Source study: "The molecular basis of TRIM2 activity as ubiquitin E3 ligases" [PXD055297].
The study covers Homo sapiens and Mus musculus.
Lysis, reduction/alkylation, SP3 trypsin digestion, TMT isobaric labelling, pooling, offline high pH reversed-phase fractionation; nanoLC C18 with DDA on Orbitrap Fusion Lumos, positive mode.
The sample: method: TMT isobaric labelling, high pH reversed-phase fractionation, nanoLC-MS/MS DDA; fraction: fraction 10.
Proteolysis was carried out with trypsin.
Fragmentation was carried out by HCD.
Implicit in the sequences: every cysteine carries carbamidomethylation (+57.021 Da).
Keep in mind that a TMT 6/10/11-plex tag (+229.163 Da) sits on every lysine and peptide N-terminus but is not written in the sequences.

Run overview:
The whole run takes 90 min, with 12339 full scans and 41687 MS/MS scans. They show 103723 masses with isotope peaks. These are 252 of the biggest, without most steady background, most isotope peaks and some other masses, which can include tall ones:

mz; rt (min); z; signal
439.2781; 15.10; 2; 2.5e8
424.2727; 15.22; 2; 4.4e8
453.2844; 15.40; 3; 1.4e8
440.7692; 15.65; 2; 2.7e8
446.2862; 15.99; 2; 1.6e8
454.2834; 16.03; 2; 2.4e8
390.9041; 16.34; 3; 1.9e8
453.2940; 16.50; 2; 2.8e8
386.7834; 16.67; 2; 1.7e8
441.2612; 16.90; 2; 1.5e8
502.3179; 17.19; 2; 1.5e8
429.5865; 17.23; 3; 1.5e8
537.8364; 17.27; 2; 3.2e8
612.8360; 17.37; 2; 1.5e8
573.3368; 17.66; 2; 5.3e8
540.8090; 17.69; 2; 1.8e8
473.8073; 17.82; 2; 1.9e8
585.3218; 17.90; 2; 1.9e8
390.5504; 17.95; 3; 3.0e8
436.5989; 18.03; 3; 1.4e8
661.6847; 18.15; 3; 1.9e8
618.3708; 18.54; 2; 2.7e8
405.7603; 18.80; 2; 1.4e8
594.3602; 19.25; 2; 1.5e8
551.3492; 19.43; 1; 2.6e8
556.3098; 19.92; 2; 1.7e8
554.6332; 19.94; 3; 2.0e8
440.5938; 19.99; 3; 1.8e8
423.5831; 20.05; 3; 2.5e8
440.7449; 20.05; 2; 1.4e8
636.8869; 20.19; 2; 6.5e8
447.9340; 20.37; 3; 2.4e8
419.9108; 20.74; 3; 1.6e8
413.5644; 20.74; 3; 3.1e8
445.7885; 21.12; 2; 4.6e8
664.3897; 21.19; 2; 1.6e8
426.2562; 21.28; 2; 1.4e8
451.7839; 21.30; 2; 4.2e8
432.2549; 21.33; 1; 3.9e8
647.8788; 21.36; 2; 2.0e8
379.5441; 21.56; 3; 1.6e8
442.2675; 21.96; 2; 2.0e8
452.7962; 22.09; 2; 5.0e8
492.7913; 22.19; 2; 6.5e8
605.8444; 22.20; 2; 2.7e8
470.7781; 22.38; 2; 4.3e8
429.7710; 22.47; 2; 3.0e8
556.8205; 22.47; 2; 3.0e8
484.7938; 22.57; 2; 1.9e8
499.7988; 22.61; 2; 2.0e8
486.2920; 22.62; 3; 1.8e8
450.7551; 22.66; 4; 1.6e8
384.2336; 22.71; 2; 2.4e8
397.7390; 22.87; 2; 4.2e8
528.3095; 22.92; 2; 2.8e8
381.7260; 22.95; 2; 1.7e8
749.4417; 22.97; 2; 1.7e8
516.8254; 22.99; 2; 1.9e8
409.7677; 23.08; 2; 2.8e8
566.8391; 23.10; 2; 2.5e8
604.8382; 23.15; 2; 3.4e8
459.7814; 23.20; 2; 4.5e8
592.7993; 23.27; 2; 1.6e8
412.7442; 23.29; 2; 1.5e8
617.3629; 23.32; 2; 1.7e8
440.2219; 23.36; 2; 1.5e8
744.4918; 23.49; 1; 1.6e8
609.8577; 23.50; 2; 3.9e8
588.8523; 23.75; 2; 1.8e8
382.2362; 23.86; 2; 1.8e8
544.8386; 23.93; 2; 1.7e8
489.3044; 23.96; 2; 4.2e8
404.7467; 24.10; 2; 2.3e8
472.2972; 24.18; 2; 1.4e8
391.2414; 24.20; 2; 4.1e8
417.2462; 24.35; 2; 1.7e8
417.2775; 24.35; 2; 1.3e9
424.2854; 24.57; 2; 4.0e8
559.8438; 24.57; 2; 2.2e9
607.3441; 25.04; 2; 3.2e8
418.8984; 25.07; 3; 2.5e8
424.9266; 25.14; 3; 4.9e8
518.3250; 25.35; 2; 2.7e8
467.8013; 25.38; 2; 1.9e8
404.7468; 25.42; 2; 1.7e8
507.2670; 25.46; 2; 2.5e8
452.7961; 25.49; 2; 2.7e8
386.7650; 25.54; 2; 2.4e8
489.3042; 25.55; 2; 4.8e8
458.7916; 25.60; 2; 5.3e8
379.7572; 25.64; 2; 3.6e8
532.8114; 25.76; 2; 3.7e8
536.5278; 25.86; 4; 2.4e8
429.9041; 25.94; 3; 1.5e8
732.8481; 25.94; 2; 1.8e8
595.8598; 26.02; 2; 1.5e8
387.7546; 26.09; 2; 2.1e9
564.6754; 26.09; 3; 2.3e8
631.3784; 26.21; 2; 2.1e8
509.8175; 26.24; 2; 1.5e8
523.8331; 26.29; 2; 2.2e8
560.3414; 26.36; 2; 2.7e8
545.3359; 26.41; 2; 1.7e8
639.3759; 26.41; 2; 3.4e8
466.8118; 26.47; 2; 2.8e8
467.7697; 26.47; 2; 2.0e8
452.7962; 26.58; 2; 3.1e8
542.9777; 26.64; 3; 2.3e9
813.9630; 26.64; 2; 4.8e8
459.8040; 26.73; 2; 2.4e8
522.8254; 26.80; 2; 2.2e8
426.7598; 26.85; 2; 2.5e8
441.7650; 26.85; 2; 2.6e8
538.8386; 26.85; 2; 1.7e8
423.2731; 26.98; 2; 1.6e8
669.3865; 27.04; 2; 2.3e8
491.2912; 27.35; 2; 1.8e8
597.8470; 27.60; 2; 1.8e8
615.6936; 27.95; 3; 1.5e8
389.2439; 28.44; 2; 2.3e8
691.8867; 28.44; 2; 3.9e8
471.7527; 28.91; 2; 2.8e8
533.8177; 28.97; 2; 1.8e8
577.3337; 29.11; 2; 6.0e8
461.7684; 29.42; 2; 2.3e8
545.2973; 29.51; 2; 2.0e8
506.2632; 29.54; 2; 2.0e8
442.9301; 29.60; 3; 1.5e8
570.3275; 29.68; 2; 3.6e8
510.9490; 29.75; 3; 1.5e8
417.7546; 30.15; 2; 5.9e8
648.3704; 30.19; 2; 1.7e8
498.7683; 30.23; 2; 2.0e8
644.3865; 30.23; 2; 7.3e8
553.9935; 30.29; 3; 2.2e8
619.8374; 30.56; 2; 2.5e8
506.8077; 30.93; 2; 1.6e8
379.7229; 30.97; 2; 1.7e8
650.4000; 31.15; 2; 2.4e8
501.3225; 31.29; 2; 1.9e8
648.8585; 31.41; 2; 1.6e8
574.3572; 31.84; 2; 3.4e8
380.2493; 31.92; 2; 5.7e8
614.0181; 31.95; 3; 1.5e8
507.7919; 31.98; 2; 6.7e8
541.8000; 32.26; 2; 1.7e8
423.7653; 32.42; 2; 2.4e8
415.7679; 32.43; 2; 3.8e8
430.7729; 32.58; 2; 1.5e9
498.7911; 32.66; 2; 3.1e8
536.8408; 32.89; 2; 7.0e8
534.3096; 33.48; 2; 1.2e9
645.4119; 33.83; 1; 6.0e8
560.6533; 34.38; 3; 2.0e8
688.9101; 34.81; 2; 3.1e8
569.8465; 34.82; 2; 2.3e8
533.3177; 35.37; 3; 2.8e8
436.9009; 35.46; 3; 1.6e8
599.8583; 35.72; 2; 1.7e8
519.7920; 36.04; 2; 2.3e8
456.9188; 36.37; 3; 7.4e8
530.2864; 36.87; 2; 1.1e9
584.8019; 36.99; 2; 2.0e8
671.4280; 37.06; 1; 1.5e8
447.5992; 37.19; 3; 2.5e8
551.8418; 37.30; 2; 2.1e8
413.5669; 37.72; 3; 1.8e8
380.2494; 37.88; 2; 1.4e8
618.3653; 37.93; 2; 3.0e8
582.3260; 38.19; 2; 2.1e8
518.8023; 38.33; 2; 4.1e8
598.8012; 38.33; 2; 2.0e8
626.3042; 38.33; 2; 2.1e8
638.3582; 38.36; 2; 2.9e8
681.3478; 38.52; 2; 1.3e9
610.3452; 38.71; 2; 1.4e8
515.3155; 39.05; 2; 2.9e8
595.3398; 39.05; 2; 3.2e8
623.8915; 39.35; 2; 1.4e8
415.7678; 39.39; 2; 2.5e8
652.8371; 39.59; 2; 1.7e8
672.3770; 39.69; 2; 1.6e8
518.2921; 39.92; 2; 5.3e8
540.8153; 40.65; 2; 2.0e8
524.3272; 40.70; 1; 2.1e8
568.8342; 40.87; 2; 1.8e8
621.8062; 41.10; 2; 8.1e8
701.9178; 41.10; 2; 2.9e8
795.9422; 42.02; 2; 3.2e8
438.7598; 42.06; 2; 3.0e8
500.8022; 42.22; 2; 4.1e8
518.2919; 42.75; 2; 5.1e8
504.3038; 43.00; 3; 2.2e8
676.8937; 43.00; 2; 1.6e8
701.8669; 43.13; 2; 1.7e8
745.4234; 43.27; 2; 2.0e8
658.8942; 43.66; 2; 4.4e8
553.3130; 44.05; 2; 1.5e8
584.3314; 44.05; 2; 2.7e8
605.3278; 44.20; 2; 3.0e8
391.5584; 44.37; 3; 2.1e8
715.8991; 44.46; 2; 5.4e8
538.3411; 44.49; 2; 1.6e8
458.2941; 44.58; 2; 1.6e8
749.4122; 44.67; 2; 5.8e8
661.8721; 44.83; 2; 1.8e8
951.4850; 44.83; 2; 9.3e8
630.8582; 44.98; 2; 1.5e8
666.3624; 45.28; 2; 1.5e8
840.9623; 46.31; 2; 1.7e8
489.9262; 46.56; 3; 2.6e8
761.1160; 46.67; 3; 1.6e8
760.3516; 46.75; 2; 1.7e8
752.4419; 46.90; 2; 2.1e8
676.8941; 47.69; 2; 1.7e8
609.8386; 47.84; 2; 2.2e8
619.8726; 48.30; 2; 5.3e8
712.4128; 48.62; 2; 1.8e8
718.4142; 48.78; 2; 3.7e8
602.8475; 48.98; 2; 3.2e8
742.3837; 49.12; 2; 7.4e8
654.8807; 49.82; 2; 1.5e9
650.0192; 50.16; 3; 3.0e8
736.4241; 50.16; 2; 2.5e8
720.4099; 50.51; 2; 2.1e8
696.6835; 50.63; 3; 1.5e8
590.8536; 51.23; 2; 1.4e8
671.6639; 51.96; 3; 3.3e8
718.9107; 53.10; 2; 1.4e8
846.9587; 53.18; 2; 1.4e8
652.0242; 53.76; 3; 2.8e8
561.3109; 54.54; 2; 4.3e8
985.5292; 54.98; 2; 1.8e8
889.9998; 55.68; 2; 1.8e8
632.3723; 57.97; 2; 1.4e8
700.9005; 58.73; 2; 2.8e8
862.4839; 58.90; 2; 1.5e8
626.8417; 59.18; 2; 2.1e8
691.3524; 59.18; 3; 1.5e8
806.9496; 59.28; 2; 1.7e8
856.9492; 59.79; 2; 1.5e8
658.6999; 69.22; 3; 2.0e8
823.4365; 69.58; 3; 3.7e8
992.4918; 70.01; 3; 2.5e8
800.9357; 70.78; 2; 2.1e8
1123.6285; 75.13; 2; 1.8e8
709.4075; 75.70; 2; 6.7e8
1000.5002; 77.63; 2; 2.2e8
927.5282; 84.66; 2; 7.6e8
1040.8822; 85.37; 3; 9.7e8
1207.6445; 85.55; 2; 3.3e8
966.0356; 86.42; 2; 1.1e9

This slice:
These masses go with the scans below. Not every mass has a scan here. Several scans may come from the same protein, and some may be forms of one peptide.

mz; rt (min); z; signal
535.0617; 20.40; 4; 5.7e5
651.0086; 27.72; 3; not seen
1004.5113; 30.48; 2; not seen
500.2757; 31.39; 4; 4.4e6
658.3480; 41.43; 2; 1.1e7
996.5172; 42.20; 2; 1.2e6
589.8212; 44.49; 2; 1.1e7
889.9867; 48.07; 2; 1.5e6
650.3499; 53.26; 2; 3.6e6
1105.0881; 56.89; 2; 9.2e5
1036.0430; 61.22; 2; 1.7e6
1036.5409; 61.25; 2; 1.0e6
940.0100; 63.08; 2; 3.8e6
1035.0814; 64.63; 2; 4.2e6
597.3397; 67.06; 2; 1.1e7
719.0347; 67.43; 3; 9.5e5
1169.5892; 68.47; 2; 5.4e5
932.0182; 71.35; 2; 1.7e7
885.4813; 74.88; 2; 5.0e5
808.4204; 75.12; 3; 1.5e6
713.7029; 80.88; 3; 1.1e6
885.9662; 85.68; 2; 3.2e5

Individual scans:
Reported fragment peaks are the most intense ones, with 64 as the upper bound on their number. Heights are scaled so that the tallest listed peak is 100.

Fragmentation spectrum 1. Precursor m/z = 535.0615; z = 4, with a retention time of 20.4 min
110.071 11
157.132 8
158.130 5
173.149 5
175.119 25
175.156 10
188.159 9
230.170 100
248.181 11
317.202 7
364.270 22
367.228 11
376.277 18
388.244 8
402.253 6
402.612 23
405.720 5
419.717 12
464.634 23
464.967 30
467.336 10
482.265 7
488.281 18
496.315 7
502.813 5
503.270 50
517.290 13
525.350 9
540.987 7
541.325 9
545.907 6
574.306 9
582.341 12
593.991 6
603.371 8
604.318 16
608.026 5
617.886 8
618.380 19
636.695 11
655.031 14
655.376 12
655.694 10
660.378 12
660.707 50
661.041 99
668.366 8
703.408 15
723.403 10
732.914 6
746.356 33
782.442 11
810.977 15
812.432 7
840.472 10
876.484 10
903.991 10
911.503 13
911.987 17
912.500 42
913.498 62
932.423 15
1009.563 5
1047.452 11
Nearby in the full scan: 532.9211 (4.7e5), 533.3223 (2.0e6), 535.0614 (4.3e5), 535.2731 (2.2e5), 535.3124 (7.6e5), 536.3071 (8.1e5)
Labelled peaks: 376.28 [y1]; 545.91 [y3^2]; 364.27 [y3^3]; 402.61 [y4^3]; 464.63 [y6^3]; 810.98 [y9^2]; 540.99 [y9^3]; 317.20 [b1]; 388.24 [b2]; 517.29 [b3]; 574.31 [b4]; 746.36 [b6]; 932.42 [b8]; 1047.45 [b9]; 230.17 [whole tag]; 464.97 [y6^3+i]; 541.33 [y9^3+i]
First choice: SAEGGDADDKKK
Confidence in the match: confident
Protein: Plasma membrane calcium-transporting ATPase 2 (Atp2b2, Q9R0K7)

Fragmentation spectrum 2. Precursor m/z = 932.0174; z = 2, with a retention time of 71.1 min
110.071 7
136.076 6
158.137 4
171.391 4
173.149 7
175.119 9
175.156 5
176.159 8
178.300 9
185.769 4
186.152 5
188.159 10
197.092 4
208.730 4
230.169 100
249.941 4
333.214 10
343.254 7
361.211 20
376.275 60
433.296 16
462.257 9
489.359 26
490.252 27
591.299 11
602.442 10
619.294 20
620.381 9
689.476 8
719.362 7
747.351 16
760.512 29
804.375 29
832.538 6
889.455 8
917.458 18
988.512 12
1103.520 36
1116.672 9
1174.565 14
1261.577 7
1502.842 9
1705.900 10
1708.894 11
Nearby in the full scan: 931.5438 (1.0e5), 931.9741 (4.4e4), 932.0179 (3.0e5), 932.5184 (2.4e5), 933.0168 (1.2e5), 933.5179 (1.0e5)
Labelled peaks: 376.28 [y1]; 489.36 [y2]; 602.44 [y3]; 689.48 [y4]; 760.51 [y5]; 1116.67 [y9]; 361.21 [b1]; 490.25 [b2]; 619.29 [b3]; 747.35 [b4]; 804.38 [b5]; 917.46 [b6]; 1103.52 [b8]; 1174.57 [b9]; 333.21 [a1]; 462.26 [a2]; 591.30 [a3]; 719.36 [a4]; 230.17 [whole tag]
First choice: MEEQGLADASLLK
Confidence in the match: confident
Protein: Ataxin-10 (Atxn10, P28658)

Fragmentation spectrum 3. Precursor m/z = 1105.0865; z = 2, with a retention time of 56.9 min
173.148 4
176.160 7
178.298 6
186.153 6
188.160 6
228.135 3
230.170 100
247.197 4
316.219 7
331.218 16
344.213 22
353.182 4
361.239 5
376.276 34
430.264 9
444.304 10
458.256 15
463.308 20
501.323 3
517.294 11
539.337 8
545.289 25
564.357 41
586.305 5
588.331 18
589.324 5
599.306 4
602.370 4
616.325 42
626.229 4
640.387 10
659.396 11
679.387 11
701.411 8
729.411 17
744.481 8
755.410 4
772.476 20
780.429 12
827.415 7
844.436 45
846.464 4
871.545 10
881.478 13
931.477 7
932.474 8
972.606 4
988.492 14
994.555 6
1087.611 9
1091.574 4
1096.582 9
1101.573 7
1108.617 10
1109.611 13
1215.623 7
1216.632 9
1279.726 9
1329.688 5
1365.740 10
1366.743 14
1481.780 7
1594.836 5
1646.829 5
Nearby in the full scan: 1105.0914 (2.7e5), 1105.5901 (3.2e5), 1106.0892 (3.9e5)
Labelled peaks: 376.28 [y1]; 463.31 [y2]; 564.36 [y3]; 679.39 [y4]; 780.43 [y5]; 881.48 [y6]; 994.56 [y7]; 1108.62 [y8]; 1365.74 [y11]; 344.21 [b1]; 458.26 [b2]; 545.29 [b3]; 616.33 [b4]; 729.41 [b5]; 844.44 [b6]; 931.48 [b7]; 988.49 [b8]; 1101.57 [b9]; 1215.62 [b10]; 1091.57 [y8-NH3]; 827.42 [b6-NH3]; 316.22 [a1]; 430.26 [a2]; 517.29 [a3]; 588.33 [a4]; 701.41 [a5]; 1096.58 [precursor-NH3^2]; 228.14 [internal IN]; 230.17 [whole tag]; 932.47 [b7+i]; 1109.61 [y8+i]; 1216.63 [b10+i]; 1366.74 [y11+i]
First choice: NNSAIDSGINLTTDTSK
Confidence in the match: confident
Protein: Plasma membrane calcium-transporting ATPase 2 (Atp2b2, Q9R0K7)

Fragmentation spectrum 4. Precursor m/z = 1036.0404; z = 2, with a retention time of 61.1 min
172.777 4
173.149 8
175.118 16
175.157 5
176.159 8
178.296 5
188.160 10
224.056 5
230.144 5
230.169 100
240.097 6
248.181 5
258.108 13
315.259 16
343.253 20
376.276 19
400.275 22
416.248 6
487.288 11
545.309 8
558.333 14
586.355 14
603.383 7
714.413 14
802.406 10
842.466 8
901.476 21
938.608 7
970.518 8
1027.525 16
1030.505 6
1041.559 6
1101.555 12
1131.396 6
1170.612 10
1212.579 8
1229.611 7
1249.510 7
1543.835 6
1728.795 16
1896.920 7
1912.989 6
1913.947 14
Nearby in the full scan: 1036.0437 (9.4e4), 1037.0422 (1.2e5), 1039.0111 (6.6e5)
Labelled peaks: 175.12 [y1]; 545.31 [y4]; 802.41 [y6]; 901.48 [y7]; 1030.51 [y8]; 1101.56 [y9]; 1229.61 [y10]; 343.25 [b1]; 400.28 [b2]; 586.36 [b3]; 714.41 [b4]; 842.47 [b5]; 970.52 [b6]; 1041.56 [b7]; 1170.61 [b8]; 1212.58 [y10-NH3]; 315.26 [a1]; 1027.53 [precursor-NH3^2]; 240.10 [internal QE-H2O]; 258.11 [internal QE]; 230.17 [whole tag]
First choice: LGWQQQAEVQELQER
Confidence in the match: confident
Protein: Microtubule-associated tumor suppressor candidate 2 homolog (Mtus2, Q3UHD3)

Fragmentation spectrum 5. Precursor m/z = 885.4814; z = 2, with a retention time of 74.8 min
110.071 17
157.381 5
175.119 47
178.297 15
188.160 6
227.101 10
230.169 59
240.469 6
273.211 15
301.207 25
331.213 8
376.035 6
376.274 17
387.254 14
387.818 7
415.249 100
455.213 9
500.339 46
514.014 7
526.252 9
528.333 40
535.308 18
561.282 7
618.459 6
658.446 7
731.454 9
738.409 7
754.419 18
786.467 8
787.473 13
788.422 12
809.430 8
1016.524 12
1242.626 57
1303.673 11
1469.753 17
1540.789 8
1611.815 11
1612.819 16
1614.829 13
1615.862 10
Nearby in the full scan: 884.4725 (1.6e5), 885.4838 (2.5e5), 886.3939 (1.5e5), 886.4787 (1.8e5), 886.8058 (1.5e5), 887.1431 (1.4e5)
Labelled peaks: 175.12 [y1]; 788.42 [y7]; 1016.52 [y9]; 1242.63 [y11]; 1469.75 [y13]; 301.21 [b1]; 415.25 [b2]; 528.33 [b3]; 754.42 [b5]; 273.21 [a1]; 387.25 [a2]; 500.34 [a3]; 227.10 [internal PE]; 455.21 [internal PEVE]; 526.25 [internal PEVEA]; 230.17 [whole tag]
First choice: ANIPEVEAVLNTDR
Confidence in the match: probable
Protein: Short transient receptor potential channel 4-associated protein (Trpc4ap, Q9JLV2)

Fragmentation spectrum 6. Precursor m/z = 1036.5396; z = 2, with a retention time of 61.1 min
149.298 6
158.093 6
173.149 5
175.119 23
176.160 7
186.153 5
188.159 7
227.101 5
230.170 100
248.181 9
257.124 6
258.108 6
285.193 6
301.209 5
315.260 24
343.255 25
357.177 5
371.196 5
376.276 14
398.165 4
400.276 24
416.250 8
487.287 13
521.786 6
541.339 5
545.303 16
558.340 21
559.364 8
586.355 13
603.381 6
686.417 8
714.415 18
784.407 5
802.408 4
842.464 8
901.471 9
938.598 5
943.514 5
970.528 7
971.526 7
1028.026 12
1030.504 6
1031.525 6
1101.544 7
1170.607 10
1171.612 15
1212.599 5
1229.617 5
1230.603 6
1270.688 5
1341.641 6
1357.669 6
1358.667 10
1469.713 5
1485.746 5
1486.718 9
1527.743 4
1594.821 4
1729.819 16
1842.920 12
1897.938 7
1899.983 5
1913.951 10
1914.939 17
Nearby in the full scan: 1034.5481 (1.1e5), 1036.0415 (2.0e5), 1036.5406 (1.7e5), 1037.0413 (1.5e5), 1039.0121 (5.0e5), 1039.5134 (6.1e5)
Labelled peaks: 175.12 [y1]; 545.30 [y4]; 802.41 [y6]; 901.47 [y7]; 1030.50 [y8]; 1101.54 [y9]; 1229.62 [y10]; 1357.67 [y11]; 1485.75 [y12]; 343.26 [b1]; 400.28 [b2]; 586.36 [b3]; 714.42 [b4]; 842.46 [b5]; 970.53 [b6]; 1170.61 [b8]; 158.09 [y1-NH3]; 1212.60 [y10-NH3]; 315.26 [a1]; 686.42 [a4]; 357.18 [internal EVQ]; 230.17 [whole tag]; 971.53 [b6+i]; 1171.61 [b8+i]; 1358.67 [y11+i]
First choice: LGWQQQAEVQELQER as its M+1 isotope
Confidence in the match: possible
Next best: LGWQQQ[Deamidated]AEVQELQER, unlikely; LGWQQ[Deamidated]QAEVQELQER, unlikely
Protein: Microtubule-associated tumor suppressor candidate 2 homolog (Mtus2, Q3UHD3)

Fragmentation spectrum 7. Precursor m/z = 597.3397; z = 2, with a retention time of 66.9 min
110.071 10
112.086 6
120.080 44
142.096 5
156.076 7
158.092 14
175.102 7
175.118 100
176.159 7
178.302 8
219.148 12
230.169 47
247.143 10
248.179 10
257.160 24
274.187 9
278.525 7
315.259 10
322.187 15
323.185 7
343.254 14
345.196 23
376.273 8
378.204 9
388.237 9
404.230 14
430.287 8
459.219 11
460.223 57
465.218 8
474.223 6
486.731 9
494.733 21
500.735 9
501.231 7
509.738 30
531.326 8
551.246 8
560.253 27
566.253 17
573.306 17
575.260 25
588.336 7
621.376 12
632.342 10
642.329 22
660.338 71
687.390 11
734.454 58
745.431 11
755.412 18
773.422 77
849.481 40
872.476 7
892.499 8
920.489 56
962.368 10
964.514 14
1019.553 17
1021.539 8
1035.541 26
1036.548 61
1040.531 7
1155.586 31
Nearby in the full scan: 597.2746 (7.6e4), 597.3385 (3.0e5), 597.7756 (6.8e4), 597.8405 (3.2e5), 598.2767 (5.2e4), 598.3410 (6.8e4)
Labelled peaks: 175.12 [y1]; 274.19 [y2]; 621.38 [y5]; 734.45 [y6]; 849.48 [y7]; 345.20 [b1]; 460.22 [b2]; 573.31 [b3]; 660.34 [b4]; 773.42 [b5]; 920.49 [b6]; 1019.55 [b7]; 158.09 [y1-NH3]; 257.16 [y2-NH3]; 404.23 [y3-NH3]; 642.33 [b4-H2O]; 755.41 [b5-H2O]; 632.34 [a4]; 745.43 [a5]; 892.50 [a6]; 588.34 [precursor-H2O^2]; 219.15 [internal FV-CO]; 247.14 [internal FV]; 112.09 [immonium R-NH3]; 120.08 [immonium F]; 230.17 [whole tag]
First choice: DDISIFVR
Confidence in the match: confident
Protein: Ataxin-10 (Atxn10, P28658)

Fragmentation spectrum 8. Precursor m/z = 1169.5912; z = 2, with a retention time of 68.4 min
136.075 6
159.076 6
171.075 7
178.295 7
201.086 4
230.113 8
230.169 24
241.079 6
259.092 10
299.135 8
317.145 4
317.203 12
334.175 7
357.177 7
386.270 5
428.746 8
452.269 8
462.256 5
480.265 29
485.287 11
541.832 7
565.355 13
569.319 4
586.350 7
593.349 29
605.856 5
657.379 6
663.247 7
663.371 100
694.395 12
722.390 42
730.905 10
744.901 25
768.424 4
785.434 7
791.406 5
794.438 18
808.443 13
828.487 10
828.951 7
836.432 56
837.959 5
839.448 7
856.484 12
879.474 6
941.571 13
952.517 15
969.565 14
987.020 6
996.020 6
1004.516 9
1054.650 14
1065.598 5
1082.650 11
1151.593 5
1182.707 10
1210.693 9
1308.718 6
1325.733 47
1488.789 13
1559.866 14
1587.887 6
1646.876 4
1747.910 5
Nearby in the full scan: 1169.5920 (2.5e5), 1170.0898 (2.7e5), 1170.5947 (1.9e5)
Labelled peaks: 386.27 [b1]; 586.35 [b3]; 657.38 [b4]; 785.43 [b5]; 856.48 [b6]; 969.57 [b7]; 1082.65 [b8]; 1210.69 [b9]; 605.86 [b9^2]; 1325.73 [b10]; 663.37 [b10^2]; 1488.79 [b11]; 744.90 [b11^2]; 1587.89 [b12]; 794.44 [b12^2]; 837.96 [b13^2]; 952.52 [b15^2]; 996.02 [b16^2]; 259.09 [y2-H2O]; 569.32 [b3-NH3]; 768.42 [b5-NH3]; 839.45 [b6-NH3]; 1308.72 [b10-NH3]; 828.95 [b13-H2O^2]; 879.47 [b14-H2O^2]; 987.02 [b16-H2O^2]; 828.49 [a6]; 941.57 [a7]; 1054.65 [a8]; 1182.71 [a9]; 1559.87 [a12]; 159.08 [internal SA]; 201.09 [internal AE]; 230.11 [internal TQ]; 299.14 [internal STQ-H2O]; 317.15 [internal STQ]; 357.18 [internal LQD]; 136.08 [immonium Y]; 230.17 [whole tag]
First choice: RAEAQALLQDYVSTQSAEE
Confidence in the match: confident
Protein: Alanyl-tRNA editing protein Aarsd1 (Aarsd1, Q3THG9)

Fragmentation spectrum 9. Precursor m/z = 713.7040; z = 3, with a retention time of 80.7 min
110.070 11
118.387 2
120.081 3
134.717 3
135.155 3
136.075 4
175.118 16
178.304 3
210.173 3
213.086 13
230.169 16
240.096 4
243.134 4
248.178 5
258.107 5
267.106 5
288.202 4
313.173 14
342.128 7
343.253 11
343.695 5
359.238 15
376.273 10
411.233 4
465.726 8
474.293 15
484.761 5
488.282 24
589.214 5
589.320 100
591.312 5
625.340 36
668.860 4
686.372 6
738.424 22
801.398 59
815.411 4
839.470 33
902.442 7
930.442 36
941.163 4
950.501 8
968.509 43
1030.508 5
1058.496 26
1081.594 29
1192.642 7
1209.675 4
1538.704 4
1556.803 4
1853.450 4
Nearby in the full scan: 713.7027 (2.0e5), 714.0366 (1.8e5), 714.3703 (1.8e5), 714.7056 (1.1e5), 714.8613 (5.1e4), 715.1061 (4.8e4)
Labelled peaks: 175.12 [y1]; 288.20 [y2]; 359.24 [y3]; 488.28 [y4]; 625.34 [y5]; 313.17 [y5^2]; 738.42 [y6]; 839.47 [y7]; 968.51 [y8]; 484.76 [y8^2]; 1081.59 [y9]; 343.25 [b1]; 474.29 [b2]; 589.32 [b3]; 686.37 [b4]; 801.40 [b5]; 930.44 [b6]; 1058.50 [b7]; 411.23 [y7-H2O^2]; 950.50 [y8-H2O]; 902.44 [a6]; 1030.51 [a7]; 213.09 [internal DP]; 240.10 [internal EQ-H2O]; 243.13 [internal LE]; 258.11 [internal EQ]; 267.11 [internal HE]; 342.13 [internal PDE]; 110.07 [immonium H]; 230.17 [whole tag]
First choice: IMDPDEQLETLHEALR
Confidence in the match: confident
Protein: N-chimaerin (Chn1, Q91V57)

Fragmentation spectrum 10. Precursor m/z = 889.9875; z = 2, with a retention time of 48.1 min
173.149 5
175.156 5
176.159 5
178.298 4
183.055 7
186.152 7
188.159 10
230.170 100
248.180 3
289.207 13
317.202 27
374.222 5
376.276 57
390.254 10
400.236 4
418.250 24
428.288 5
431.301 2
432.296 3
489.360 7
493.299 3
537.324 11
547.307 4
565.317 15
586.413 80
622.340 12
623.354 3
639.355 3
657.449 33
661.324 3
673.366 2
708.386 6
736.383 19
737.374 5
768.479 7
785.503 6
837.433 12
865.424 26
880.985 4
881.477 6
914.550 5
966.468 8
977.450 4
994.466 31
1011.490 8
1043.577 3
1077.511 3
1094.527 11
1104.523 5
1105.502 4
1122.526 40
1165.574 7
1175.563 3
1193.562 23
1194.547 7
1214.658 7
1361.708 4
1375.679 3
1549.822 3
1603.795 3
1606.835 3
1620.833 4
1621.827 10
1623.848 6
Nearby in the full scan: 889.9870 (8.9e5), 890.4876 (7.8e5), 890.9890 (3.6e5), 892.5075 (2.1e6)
Labelled peaks: 376.28 [y1]; 489.36 [y2]; 586.41 [y3]; 657.45 [y4]; 785.50 [y5]; 914.55 [y6]; 1214.66 [y9]; 317.20 [b1]; 418.25 [b2]; 565.32 [b3]; 622.34 [b4]; 736.38 [b5]; 865.42 [b6]; 994.47 [b7]; 1122.53 [b8]; 1193.56 [b9]; 768.48 [y5-NH3]; 400.24 [b2-H2O]; 547.31 [b3-H2O]; 977.45 [b7-NH3]; 1104.52 [b8-H2O]; 1105.50 [b8-NH3]; 1175.56 [b9-H2O]; 289.21 [a1]; 390.25 [a2]; 537.32 [a3]; 708.39 [a5]; 837.43 [a6]; 966.47 [a7]; 1094.53 [a8]; 1165.57 [a9]; 880.99 [precursor-H2O^2]; 881.48 [precursor-NH3^2]; 230.17 [whole tag]
First choice: STFGNEEQAPLK
Confidence in the match: confident
Protein: Microtubule-associated tumor suppressor candidate 2 homolog (Mtus2, Q3UHD3)

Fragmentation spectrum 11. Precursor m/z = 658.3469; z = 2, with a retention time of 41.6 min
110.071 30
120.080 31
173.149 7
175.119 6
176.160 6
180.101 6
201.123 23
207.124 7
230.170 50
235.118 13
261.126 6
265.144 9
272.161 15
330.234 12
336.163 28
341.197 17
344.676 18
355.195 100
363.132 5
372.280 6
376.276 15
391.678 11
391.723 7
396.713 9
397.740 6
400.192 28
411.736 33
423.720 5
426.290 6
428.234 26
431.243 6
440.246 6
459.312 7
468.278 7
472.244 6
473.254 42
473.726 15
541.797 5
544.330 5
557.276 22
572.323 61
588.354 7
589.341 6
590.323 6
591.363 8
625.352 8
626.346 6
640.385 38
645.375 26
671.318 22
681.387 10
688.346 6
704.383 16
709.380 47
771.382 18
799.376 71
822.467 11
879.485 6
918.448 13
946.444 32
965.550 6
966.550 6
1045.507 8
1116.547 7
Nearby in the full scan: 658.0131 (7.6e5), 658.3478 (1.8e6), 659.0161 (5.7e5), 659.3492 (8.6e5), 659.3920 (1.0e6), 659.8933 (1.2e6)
Labelled peaks: 473.25 [b2]; 572.32 [b3]; 709.38 [b4]; 355.20 [b4^2]; 822.47 [b5]; 411.74 [b5^2]; 468.28 [b6^2]; 541.80 [b7^2]; 363.13 [y3-H2O]; 330.23 [a1]; 544.33 [a3]; 681.39 [a4]; 626.35 [precursor-CH4SO^2]; 110.07 [immonium H]; 230.17 [whole tag]
First choice: QDVHLLM[Oxidation]TN
Confidence in the match: confident
Protein: AP-1 complex subunit gamma-1 (Ap1g1, P22892)

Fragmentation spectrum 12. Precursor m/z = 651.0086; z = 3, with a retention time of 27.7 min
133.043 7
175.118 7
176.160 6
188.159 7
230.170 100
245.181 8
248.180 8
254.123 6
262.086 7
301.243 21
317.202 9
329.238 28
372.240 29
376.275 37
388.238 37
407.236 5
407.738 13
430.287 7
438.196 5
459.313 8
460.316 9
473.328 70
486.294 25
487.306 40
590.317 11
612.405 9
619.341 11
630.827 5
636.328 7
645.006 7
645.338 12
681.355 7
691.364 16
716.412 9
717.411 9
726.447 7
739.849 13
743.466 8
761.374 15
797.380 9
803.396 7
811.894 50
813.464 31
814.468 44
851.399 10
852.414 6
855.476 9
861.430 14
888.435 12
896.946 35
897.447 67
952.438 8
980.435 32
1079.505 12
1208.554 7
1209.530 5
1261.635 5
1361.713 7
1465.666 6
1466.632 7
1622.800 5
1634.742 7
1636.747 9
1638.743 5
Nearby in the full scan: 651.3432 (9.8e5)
Labelled peaks: 376.28 [y1]; 473.33 [y2]; 743.47 [y4]; 372.24 [y4^2]; 486.29 [y6^2]; 630.83 [y8^2]; 1361.71 [y9]; 681.36 [y9^2]; 761.37 [y10^2]; 811.89 [y11^2]; 329.24 [b1]; 430.29 [b2]; 590.32 [b3]; 691.36 [b4]; 851.40 [b5]; 980.44 [b6]; 1079.51 [b7]; 1208.55 [b8]; 739.85 [b10^2]; 612.41 [y3-NH3]; 726.45 [y4-NH3]; 301.24 [a1]; 952.44 [a6]; 645.01 [precursor-H2O^3]; 645.34 [precursor-NH3^3]; 262.09 [internal TC]; 133.04 [immonium C(cam)]; 230.17 [whole tag]
First choice: VTCTCEVENRPK
Confidence in the match: confident
Protein: N-chimaerin (Chn1, Q91V57)

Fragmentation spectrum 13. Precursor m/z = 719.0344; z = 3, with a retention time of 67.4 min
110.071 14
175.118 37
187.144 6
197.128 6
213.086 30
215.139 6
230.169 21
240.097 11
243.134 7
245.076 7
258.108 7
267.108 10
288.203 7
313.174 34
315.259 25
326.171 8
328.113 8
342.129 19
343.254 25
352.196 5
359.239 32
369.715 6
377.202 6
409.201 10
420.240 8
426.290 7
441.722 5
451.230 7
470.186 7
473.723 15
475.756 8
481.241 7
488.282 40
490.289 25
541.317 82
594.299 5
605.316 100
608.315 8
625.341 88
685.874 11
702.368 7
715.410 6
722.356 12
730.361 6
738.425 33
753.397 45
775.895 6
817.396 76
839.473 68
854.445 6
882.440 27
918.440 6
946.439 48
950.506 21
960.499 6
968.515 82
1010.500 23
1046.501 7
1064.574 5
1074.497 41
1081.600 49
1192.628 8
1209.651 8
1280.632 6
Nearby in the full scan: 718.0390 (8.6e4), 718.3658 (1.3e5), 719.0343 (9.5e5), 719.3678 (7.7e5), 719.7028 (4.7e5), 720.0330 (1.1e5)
Compared with scan 9, this peptide measures about 15.99 Da heavier. Recurring here: that scan's y3, y4, y5, y5^2, y6, y7, y8 and y9. Moved by the same mass: scan 9's b2 to 490.29, b3 to 605.32, b4 to 702.37, b5 to 817.40, b6 to 946.44.
Labelled peaks: 175.12 [y1]; 288.20 [y2]; 359.24 [y3]; 488.28 [y4]; 625.34 [y5]; 313.17 [y5^2]; 738.43 [y6]; 369.72 [y6^2]; 839.47 [y7]; 420.24 [y7^2]; 968.52 [y8]; 1081.60 [y9]; 1209.65 [y10]; 775.90 [y13^2]; 343.25 [b1]; 490.29 [b2]; 605.32 [b3]; 702.37 [b4]; 817.40 [b5]; 946.44 [b6]; 1074.50 [b7]; 608.32 [y5-NH3]; 950.51 [y8-H2O]; 475.76 [y8-H2O^2]; 1064.57 [y9-NH3]; 1192.63 [y10-NH3]; 426.29 [b2-CH4SO]; 541.32 [b3-CH4SO]; 753.40 [b5-CH4SO]; 882.44 [b6-CH4SO]; 1010.50 [b7-CH4SO]; 315.26 [a1]; 918.44 [a6]; 1046.50 [a7]; 187.14 [internal TL-CO]; 197.13 [internal TL-H2O]; 213.09 [internal DP]; 215.14 [internal TL]; 240.10 [internal EQ-H2O]; 243.13 [internal LE]; 245.08 [internal DE]; 258.11 [internal EQ]; 267.11 [internal HE]; 328.11 [internal DPD]; 342.13 [internal PDE]; 352.20 [internal TLH]; 451.23 [internal LHEA]; 470.19 [internal PDEQ]; 481.24 [internal ETLH]; 110.07 [immonium H]; 230.17 [whole tag]
First choice: IM[Oxidation]DPDEQLETLHEALR
Confidence in the match: confident
Protein: N-chimaerin (Chn1, Q91V57)

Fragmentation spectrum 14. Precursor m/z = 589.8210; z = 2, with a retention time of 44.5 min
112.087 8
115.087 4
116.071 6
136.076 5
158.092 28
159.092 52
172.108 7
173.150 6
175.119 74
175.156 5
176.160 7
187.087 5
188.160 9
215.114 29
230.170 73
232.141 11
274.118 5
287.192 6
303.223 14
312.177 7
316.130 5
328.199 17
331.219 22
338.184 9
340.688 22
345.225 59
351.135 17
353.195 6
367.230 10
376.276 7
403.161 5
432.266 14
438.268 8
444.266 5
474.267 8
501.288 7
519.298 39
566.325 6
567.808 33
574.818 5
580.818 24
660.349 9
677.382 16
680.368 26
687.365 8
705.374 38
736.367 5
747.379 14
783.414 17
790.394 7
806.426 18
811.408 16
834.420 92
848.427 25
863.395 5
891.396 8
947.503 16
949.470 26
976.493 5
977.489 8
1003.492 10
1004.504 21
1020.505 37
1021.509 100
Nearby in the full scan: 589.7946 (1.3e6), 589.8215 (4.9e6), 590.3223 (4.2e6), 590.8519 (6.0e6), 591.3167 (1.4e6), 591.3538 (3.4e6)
Labelled peaks: 175.12 [y1]; 232.14 [y2]; 345.23 [y3]; 474.27 [y4]; 660.35 [y5]; 747.38 [y6]; 848.43 [y7]; 331.22 [b1]; 432.27 [b2]; 519.30 [b3]; 705.37 [b4]; 834.42 [b5]; 947.50 [b6]; 158.09 [y1-NH3]; 215.11 [y2-NH3]; 328.20 [y3-NH3]; 501.29 [b3-H2O]; 687.37 [b4-H2O]; 303.22 [a1]; 677.38 [a4]; 806.43 [a5]; 580.82 [precursor-H2O^2]; 274.12 [internal SW]; 316.13 [internal WE]; 403.16 [internal SWE]; 112.09 [immonium R-NH3]; 159.09 [immonium W]; 230.17 [whole tag]
First choice: TTSWELGR
Confidence in the match: confident
Protein: Alanyl-tRNA editing protein Aarsd1 (Aarsd1, Q3THG9)

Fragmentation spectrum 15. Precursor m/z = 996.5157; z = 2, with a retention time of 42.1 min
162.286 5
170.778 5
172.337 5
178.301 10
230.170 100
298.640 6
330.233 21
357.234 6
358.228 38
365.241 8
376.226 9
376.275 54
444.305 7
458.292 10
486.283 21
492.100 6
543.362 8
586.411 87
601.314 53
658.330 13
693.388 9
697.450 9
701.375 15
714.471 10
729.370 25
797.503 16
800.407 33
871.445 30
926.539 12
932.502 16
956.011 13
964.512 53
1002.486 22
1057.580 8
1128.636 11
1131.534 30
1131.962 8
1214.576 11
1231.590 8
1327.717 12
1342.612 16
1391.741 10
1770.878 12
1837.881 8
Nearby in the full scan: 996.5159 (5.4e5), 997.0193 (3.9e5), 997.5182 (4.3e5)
Labelled peaks: 376.28 [y1]; 586.41 [y3]; 714.47 [y4]; 358.23 [b1]; 486.28 [b2]; 601.31 [b3]; 658.33 [b4]; 729.37 [b5]; 800.41 [b6]; 871.45 [b7]; 1002.49 [b8]; 1131.53 [b9]; 697.45 [y4-NH3]; 797.50 [y5-CH4SO]; 1327.72 [y11-CH4SO]; 330.23 [a1]; 458.29 [a2]; 701.38 [a5]; 964.51 [precursor-CH4SO^2]; 230.17 [whole tag]
First choice: QQDGAAAMEM[Oxidation]QPLK
Confidence in the match: confident
Protein: Plasma membrane calcium-transporting ATPase 2 (Atp2b2, Q9R0K7)

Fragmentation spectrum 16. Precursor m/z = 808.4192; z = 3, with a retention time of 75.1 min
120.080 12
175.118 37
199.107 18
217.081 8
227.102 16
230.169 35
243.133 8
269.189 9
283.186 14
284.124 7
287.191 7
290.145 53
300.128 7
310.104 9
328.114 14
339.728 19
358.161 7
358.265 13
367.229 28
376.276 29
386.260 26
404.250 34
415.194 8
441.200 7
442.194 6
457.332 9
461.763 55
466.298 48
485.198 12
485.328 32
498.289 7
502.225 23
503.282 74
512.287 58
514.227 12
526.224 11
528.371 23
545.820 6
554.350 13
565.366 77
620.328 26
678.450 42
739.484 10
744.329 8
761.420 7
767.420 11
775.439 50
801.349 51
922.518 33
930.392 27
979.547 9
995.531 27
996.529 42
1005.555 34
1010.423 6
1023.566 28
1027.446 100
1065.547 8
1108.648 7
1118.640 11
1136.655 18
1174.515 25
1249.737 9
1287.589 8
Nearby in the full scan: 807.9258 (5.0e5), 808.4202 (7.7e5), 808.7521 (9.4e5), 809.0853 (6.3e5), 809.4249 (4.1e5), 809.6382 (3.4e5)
Labelled peaks: 175.12 [y1]; 290.15 [y2]; 502.23 [y4]; 744.33 [y7]; 801.35 [y8]; 930.39 [y9]; 1027.45 [y10]; 514.23 [y10^2]; 1174.52 [y11]; 1287.59 [y12]; 367.23 [b1]; 466.30 [b2]; 565.37 [b3]; 283.19 [b3^2]; 678.45 [b4]; 339.73 [b4^2]; 404.25 [b5^2]; 922.52 [b6]; 461.76 [b6^2]; 1023.57 [b7]; 512.29 [b7^2]; 1136.66 [b8]; 1249.74 [b9]; 485.20 [y4-NH3]; 1010.42 [y10-NH3]; 1005.56 [b7-H2O]; 503.28 [b7-H2O^2]; 1118.64 [b8-H2O]; 199.11 [internal PE-CO]; 217.08 [internal DT]; 227.10 [internal PE]; 243.13 [internal LE]; 284.12 [internal PEG]; 300.13 [internal GGGQ]; 328.11 [internal PDD]; 358.16 [internal LED]; 526.22 [internal PEGGGQ]; 120.08 [immonium F]; 230.17 [whole tag]
First choice: HVVLEDTLLFPEGGGQPDDR
Confidence in the match: confident
Protein: Alanyl-tRNA editing protein Aarsd1 (Aarsd1, Q3THG9)

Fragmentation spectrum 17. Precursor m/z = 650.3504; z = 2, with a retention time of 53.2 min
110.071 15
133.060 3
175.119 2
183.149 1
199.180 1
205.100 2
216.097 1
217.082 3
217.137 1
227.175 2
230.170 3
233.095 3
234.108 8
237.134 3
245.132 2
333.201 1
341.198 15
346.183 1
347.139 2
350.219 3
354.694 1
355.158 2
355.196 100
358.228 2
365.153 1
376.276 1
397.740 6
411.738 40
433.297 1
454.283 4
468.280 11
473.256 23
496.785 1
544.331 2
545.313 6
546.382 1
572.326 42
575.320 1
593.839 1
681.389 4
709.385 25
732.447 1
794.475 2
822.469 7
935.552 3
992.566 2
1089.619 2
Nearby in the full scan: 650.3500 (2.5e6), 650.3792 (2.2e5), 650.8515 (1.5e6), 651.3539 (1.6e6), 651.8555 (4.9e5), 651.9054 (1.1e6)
Against scan 11, the neutral mass is about 15.99 Da lighter. The peaks in common include scan 11's b2, b3, b4, b4^2, b5, b5^2 and b6^2.
Labelled peaks: 133.06 [y1]; 234.11 [y2]; 365.15 [y3]; 358.23 [b1]; 473.26 [b2]; 572.33 [b3]; 709.39 [b4]; 355.20 [b4^2]; 822.47 [b5]; 411.74 [b5^2]; 935.55 [b6]; 468.28 [b6^2]; 216.10 [y2-H2O]; 217.08 [y2-NH3]; 347.14 [y3-H2O]; 575.32 [b8-H2O^2]; 544.33 [a3]; 681.39 [a4]; 794.48 [a5]; 199.18 [internal LL-CO]; 205.10 [internal MT-CO]; 217.14 [internal LM-CO]; 227.18 [internal LL]; 233.10 [internal MT]; 237.13 [internal VH]; 245.13 [internal LM]; 346.18 [internal LMT]; 350.22 [internal VHL]; 110.07 [immonium H]; 230.17 [whole tag]
First choice: QDVHLLMTN
Confidence in the match: confident
Protein: AP-1 complex subunit gamma-1 (Ap1g1, P22892)

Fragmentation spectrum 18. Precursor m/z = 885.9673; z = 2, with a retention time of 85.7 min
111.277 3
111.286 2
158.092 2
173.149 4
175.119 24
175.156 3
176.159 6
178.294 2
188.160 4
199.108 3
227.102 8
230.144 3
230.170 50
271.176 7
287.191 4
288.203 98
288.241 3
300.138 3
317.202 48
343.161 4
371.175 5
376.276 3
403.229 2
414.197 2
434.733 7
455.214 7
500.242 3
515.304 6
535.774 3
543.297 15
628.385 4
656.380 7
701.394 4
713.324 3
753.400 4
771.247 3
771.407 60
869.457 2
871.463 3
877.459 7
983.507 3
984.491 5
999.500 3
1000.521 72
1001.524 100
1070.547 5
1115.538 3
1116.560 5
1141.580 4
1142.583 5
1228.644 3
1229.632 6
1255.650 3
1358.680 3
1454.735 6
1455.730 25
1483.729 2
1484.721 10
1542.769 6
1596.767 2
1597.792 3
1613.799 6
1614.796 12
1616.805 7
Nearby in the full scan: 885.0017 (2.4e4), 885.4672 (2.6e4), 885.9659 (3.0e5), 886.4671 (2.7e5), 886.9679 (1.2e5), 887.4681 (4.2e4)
Labelled peaks: 175.12 [y1]; 288.20 [y2]; 403.23 [y3]; 701.39 [y6]; 1000.52 [y9]; 1228.64 [y11]; 1454.74 [y13]; 317.20 [b1]; 543.30 [b3]; 656.38 [b4]; 771.41 [b5]; 999.50 [b7]; 1070.55 [b8]; 1141.58 [b9]; 1483.73 [b12]; 158.09 [y1-NH3]; 271.18 [y2-NH3]; 500.24 [y4-NH3]; 753.40 [b5-H2O]; 515.30 [a3]; 628.39 [a4]; 1455.73 [a12]; 877.46 [precursor-NH3^2]; 199.11 [internal PE-CO]; 227.10 [internal PE]; 300.14 [internal PMA]; 343.16 [internal LND]; 371.18 [internal PMAA]; 414.20 [internal ALND]; 455.21 [internal PELD]; 230.17 [whole tag]; 1142.58 [b9+i]
First choice: SPELDPMAALNDIR
Confidence in the match: confident
Protein: N-chimaerin (Chn1, Q91V57)

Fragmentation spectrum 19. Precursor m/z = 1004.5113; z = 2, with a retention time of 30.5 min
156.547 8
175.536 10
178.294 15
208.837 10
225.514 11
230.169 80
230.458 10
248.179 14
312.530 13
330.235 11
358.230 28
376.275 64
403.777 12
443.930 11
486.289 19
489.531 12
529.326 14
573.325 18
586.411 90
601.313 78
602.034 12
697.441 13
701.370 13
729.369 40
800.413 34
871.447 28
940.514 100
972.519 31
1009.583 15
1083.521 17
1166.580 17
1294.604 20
Compared with scan 15, this peptide measures about 15.99 Da heavier. Shared peaks include scan 15's b1, b2, b3, b5, b6, b7, y1 and y3.
Labelled peaks: 376.28 [y1]; 586.41 [y3]; 358.23 [b1]; 486.29 [b2]; 601.31 [b3]; 729.37 [b5]; 800.41 [b6]; 871.45 [b7]; 697.44 [y4-NH3]; 1083.52 [b9-CH4SO]; 330.24 [a1]; 573.33 [a3]; 972.52 [precursor-CH4SO^2]; 230.17 [whole tag]
First choice: QQDGAAAM[Oxidation]EM[Oxidation]QPLK
Confidence in the match: confident
Protein: Plasma membrane calcium-transporting ATPase 2 (Atp2b2, Q9R0K7)

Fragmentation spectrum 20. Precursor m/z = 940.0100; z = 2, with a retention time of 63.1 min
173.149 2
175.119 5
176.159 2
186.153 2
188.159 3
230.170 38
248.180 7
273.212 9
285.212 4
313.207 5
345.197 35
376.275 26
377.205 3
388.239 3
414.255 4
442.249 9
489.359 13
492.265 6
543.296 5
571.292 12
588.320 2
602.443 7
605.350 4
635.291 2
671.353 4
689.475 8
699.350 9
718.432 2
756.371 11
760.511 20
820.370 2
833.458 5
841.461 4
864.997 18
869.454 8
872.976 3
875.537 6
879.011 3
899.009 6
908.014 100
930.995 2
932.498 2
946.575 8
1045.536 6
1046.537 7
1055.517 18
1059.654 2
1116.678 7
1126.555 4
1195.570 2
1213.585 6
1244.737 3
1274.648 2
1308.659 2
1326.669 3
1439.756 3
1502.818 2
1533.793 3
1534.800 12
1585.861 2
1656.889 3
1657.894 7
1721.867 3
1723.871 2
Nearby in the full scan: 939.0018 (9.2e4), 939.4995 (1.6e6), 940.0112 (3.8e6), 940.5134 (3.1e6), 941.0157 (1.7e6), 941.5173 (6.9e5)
Relative to scan 2, the neutral mass is about 15.99 Da heavier. Shared peaks include scan 2's y1, y2, y3, y4, y5 and y9. Moved by the same mass: scan 2's b1 to 377.21, b3 to 635.29, b5 to 820.37.
Labelled peaks: 376.28 [y1]; 489.36 [y2]; 602.44 [y3]; 689.48 [y4]; 760.51 [y5]; 875.54 [y6]; 946.58 [y7]; 1059.65 [y8]; 1116.68 [y9]; 1244.74 [y10]; 1502.82 [y12]; 377.21 [b1]; 635.29 [b3]; 820.37 [b5]; 442.25 [b2-CH4SO]; 571.29 [b3-CH4SO]; 699.35 [b4-CH4SO]; 756.37 [b5-CH4SO]; 869.45 [b6-CH4SO]; 1055.52 [b8-CH4SO]; 1126.56 [b9-CH4SO]; 1213.59 [b10-CH4SO]; 1326.67 [b11-CH4SO]; 1439.76 [b12-CH4SO]; 908.01 [precursor-CH4SO^2]; 230.17 [whole tag]
First choice: M[Oxidation]EEQGLADASLLK
Confidence in the match: probable
Protein: Ataxin-10 (Atxn10, P28658)

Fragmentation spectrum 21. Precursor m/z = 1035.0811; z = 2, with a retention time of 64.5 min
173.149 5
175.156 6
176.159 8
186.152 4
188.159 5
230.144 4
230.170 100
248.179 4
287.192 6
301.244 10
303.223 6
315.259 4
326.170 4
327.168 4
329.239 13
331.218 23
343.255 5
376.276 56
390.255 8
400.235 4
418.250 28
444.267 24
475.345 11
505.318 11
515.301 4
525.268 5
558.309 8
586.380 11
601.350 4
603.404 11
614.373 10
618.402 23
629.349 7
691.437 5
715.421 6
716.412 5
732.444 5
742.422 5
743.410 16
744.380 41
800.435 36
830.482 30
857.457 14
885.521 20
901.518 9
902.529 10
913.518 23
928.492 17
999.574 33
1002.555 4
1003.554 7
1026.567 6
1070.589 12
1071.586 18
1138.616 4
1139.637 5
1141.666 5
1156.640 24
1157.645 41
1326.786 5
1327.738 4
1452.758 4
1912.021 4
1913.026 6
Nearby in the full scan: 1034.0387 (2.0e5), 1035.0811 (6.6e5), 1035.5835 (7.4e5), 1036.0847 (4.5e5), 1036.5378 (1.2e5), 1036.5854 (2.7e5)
Labelled peaks: 376.28 [y1]; 505.32 [y2]; 618.40 [y3]; 830.48 [y5]; 901.52 [y6]; 1156.64 [y9]; 331.22 [b1]; 418.25 [b2]; 515.30 [b3]; 614.37 [b4]; 743.41 [b5]; 800.44 [b6]; 913.52 [b7]; 715.42 [y4-H2O]; 400.24 [b2-H2O]; 303.22 [a1]; 390.26 [a2]; 586.38 [a4]; 885.52 [a7]; 1026.57 [precursor-NH3^2]; 326.17 [internal PVE]; 327.17 [internal PGTA]; 230.17 [whole tag]; 902.53 [y6+i]
First choice: TSPVEGLPGTAPDLEK
Confidence in the match: confident
Protein: Plasma membrane calcium-transporting ATPase 2 (Atp2b2, Q9R0K7)

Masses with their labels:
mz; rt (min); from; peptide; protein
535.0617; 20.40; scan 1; SAEGGDADDKKK; Atp2b2
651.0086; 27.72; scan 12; VTCTCEVENRPK; Chn1
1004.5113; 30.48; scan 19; QQDGAAAM[Oxidation]EM[Oxidation]QPLK; Atp2b2
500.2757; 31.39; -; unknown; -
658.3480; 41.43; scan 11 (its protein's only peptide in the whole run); QDVHLLM[Oxidation]TN; Ap1g1 (rests on one peptide)
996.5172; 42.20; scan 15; QQDGAAAMEM[Oxidation]QPLK; Atp2b2
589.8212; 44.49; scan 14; TTSWELGR; Aarsd1
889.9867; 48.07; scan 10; STFGNEEQAPLK; Mtus2
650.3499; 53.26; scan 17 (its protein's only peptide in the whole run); QDVHLLMTN; Ap1g1 (rests on one peptide)
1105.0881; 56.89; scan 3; NNSAIDSGINLTTDTSK; Atp2b2
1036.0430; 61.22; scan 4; LGWQQQAEVQELQER; Mtus2
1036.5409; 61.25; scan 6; LGWQQQAEVQELQER as its M+1 isotope (modification uncertain); Mtus2
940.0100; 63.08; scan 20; M[Oxidation]EEQGLADASLLK; Atxn10
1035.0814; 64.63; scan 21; TSPVEGLPGTAPDLEK; Atp2b2
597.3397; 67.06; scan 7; DDISIFVR; Atxn10
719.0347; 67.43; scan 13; IM[Oxidation]DPDEQLETLHEALR; Chn1
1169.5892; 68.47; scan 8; RAEAQALLQDYVSTQSAEE; Aarsd1
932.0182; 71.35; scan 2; MEEQGLADASLLK; Atxn10
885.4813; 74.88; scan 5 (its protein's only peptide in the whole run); ANIPEVEAVLNTDR; Trpc4ap (rests on one peptide)
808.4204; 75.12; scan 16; HVVLEDTLLFPEGGGQPDDR; Aarsd1
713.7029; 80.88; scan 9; IMDPDEQLETLHEALR; Chn1
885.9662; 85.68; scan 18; SPELDPMAALNDIR; Chn1

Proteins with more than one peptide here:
- Scans 1, 3, 15, 19 and 21: 4 peptides of Plasma membrane calcium-transporting ATPase 2 (Atp2b2, Q9R0K7). These scans cover residues 62-77, 305-330 and 1164-1180 of its 1198 residues.
- Scans 2, 7 and 20: 2 peptides of Ataxin-10 (Atxn10, P28658). These scans cover residues 263-270 and 439-451 of its 475 residues.
- Scans 4, 6 and 10: 2 peptides of Microtubule-associated tumor suppressor candidate 2 homolog (Mtus2, Q3UHD3). These scans cover residues 867-878 and 1073-1087 of its 1353 residues.
- Scans 8, 14 and 16: 3 peptides of Alanyl-tRNA editing protein Aarsd1 (Aarsd1, Q3THG9). These scans cover residues 42-61, 127-134 and 394-412 of its 412 residues.
- Scans 9, 12, 13 and 18: 3 peptides of N-chimaerin (Chn1, Q91V57). These scans cover residues 33-44, 369-384 and 429-442 of its 459 residues.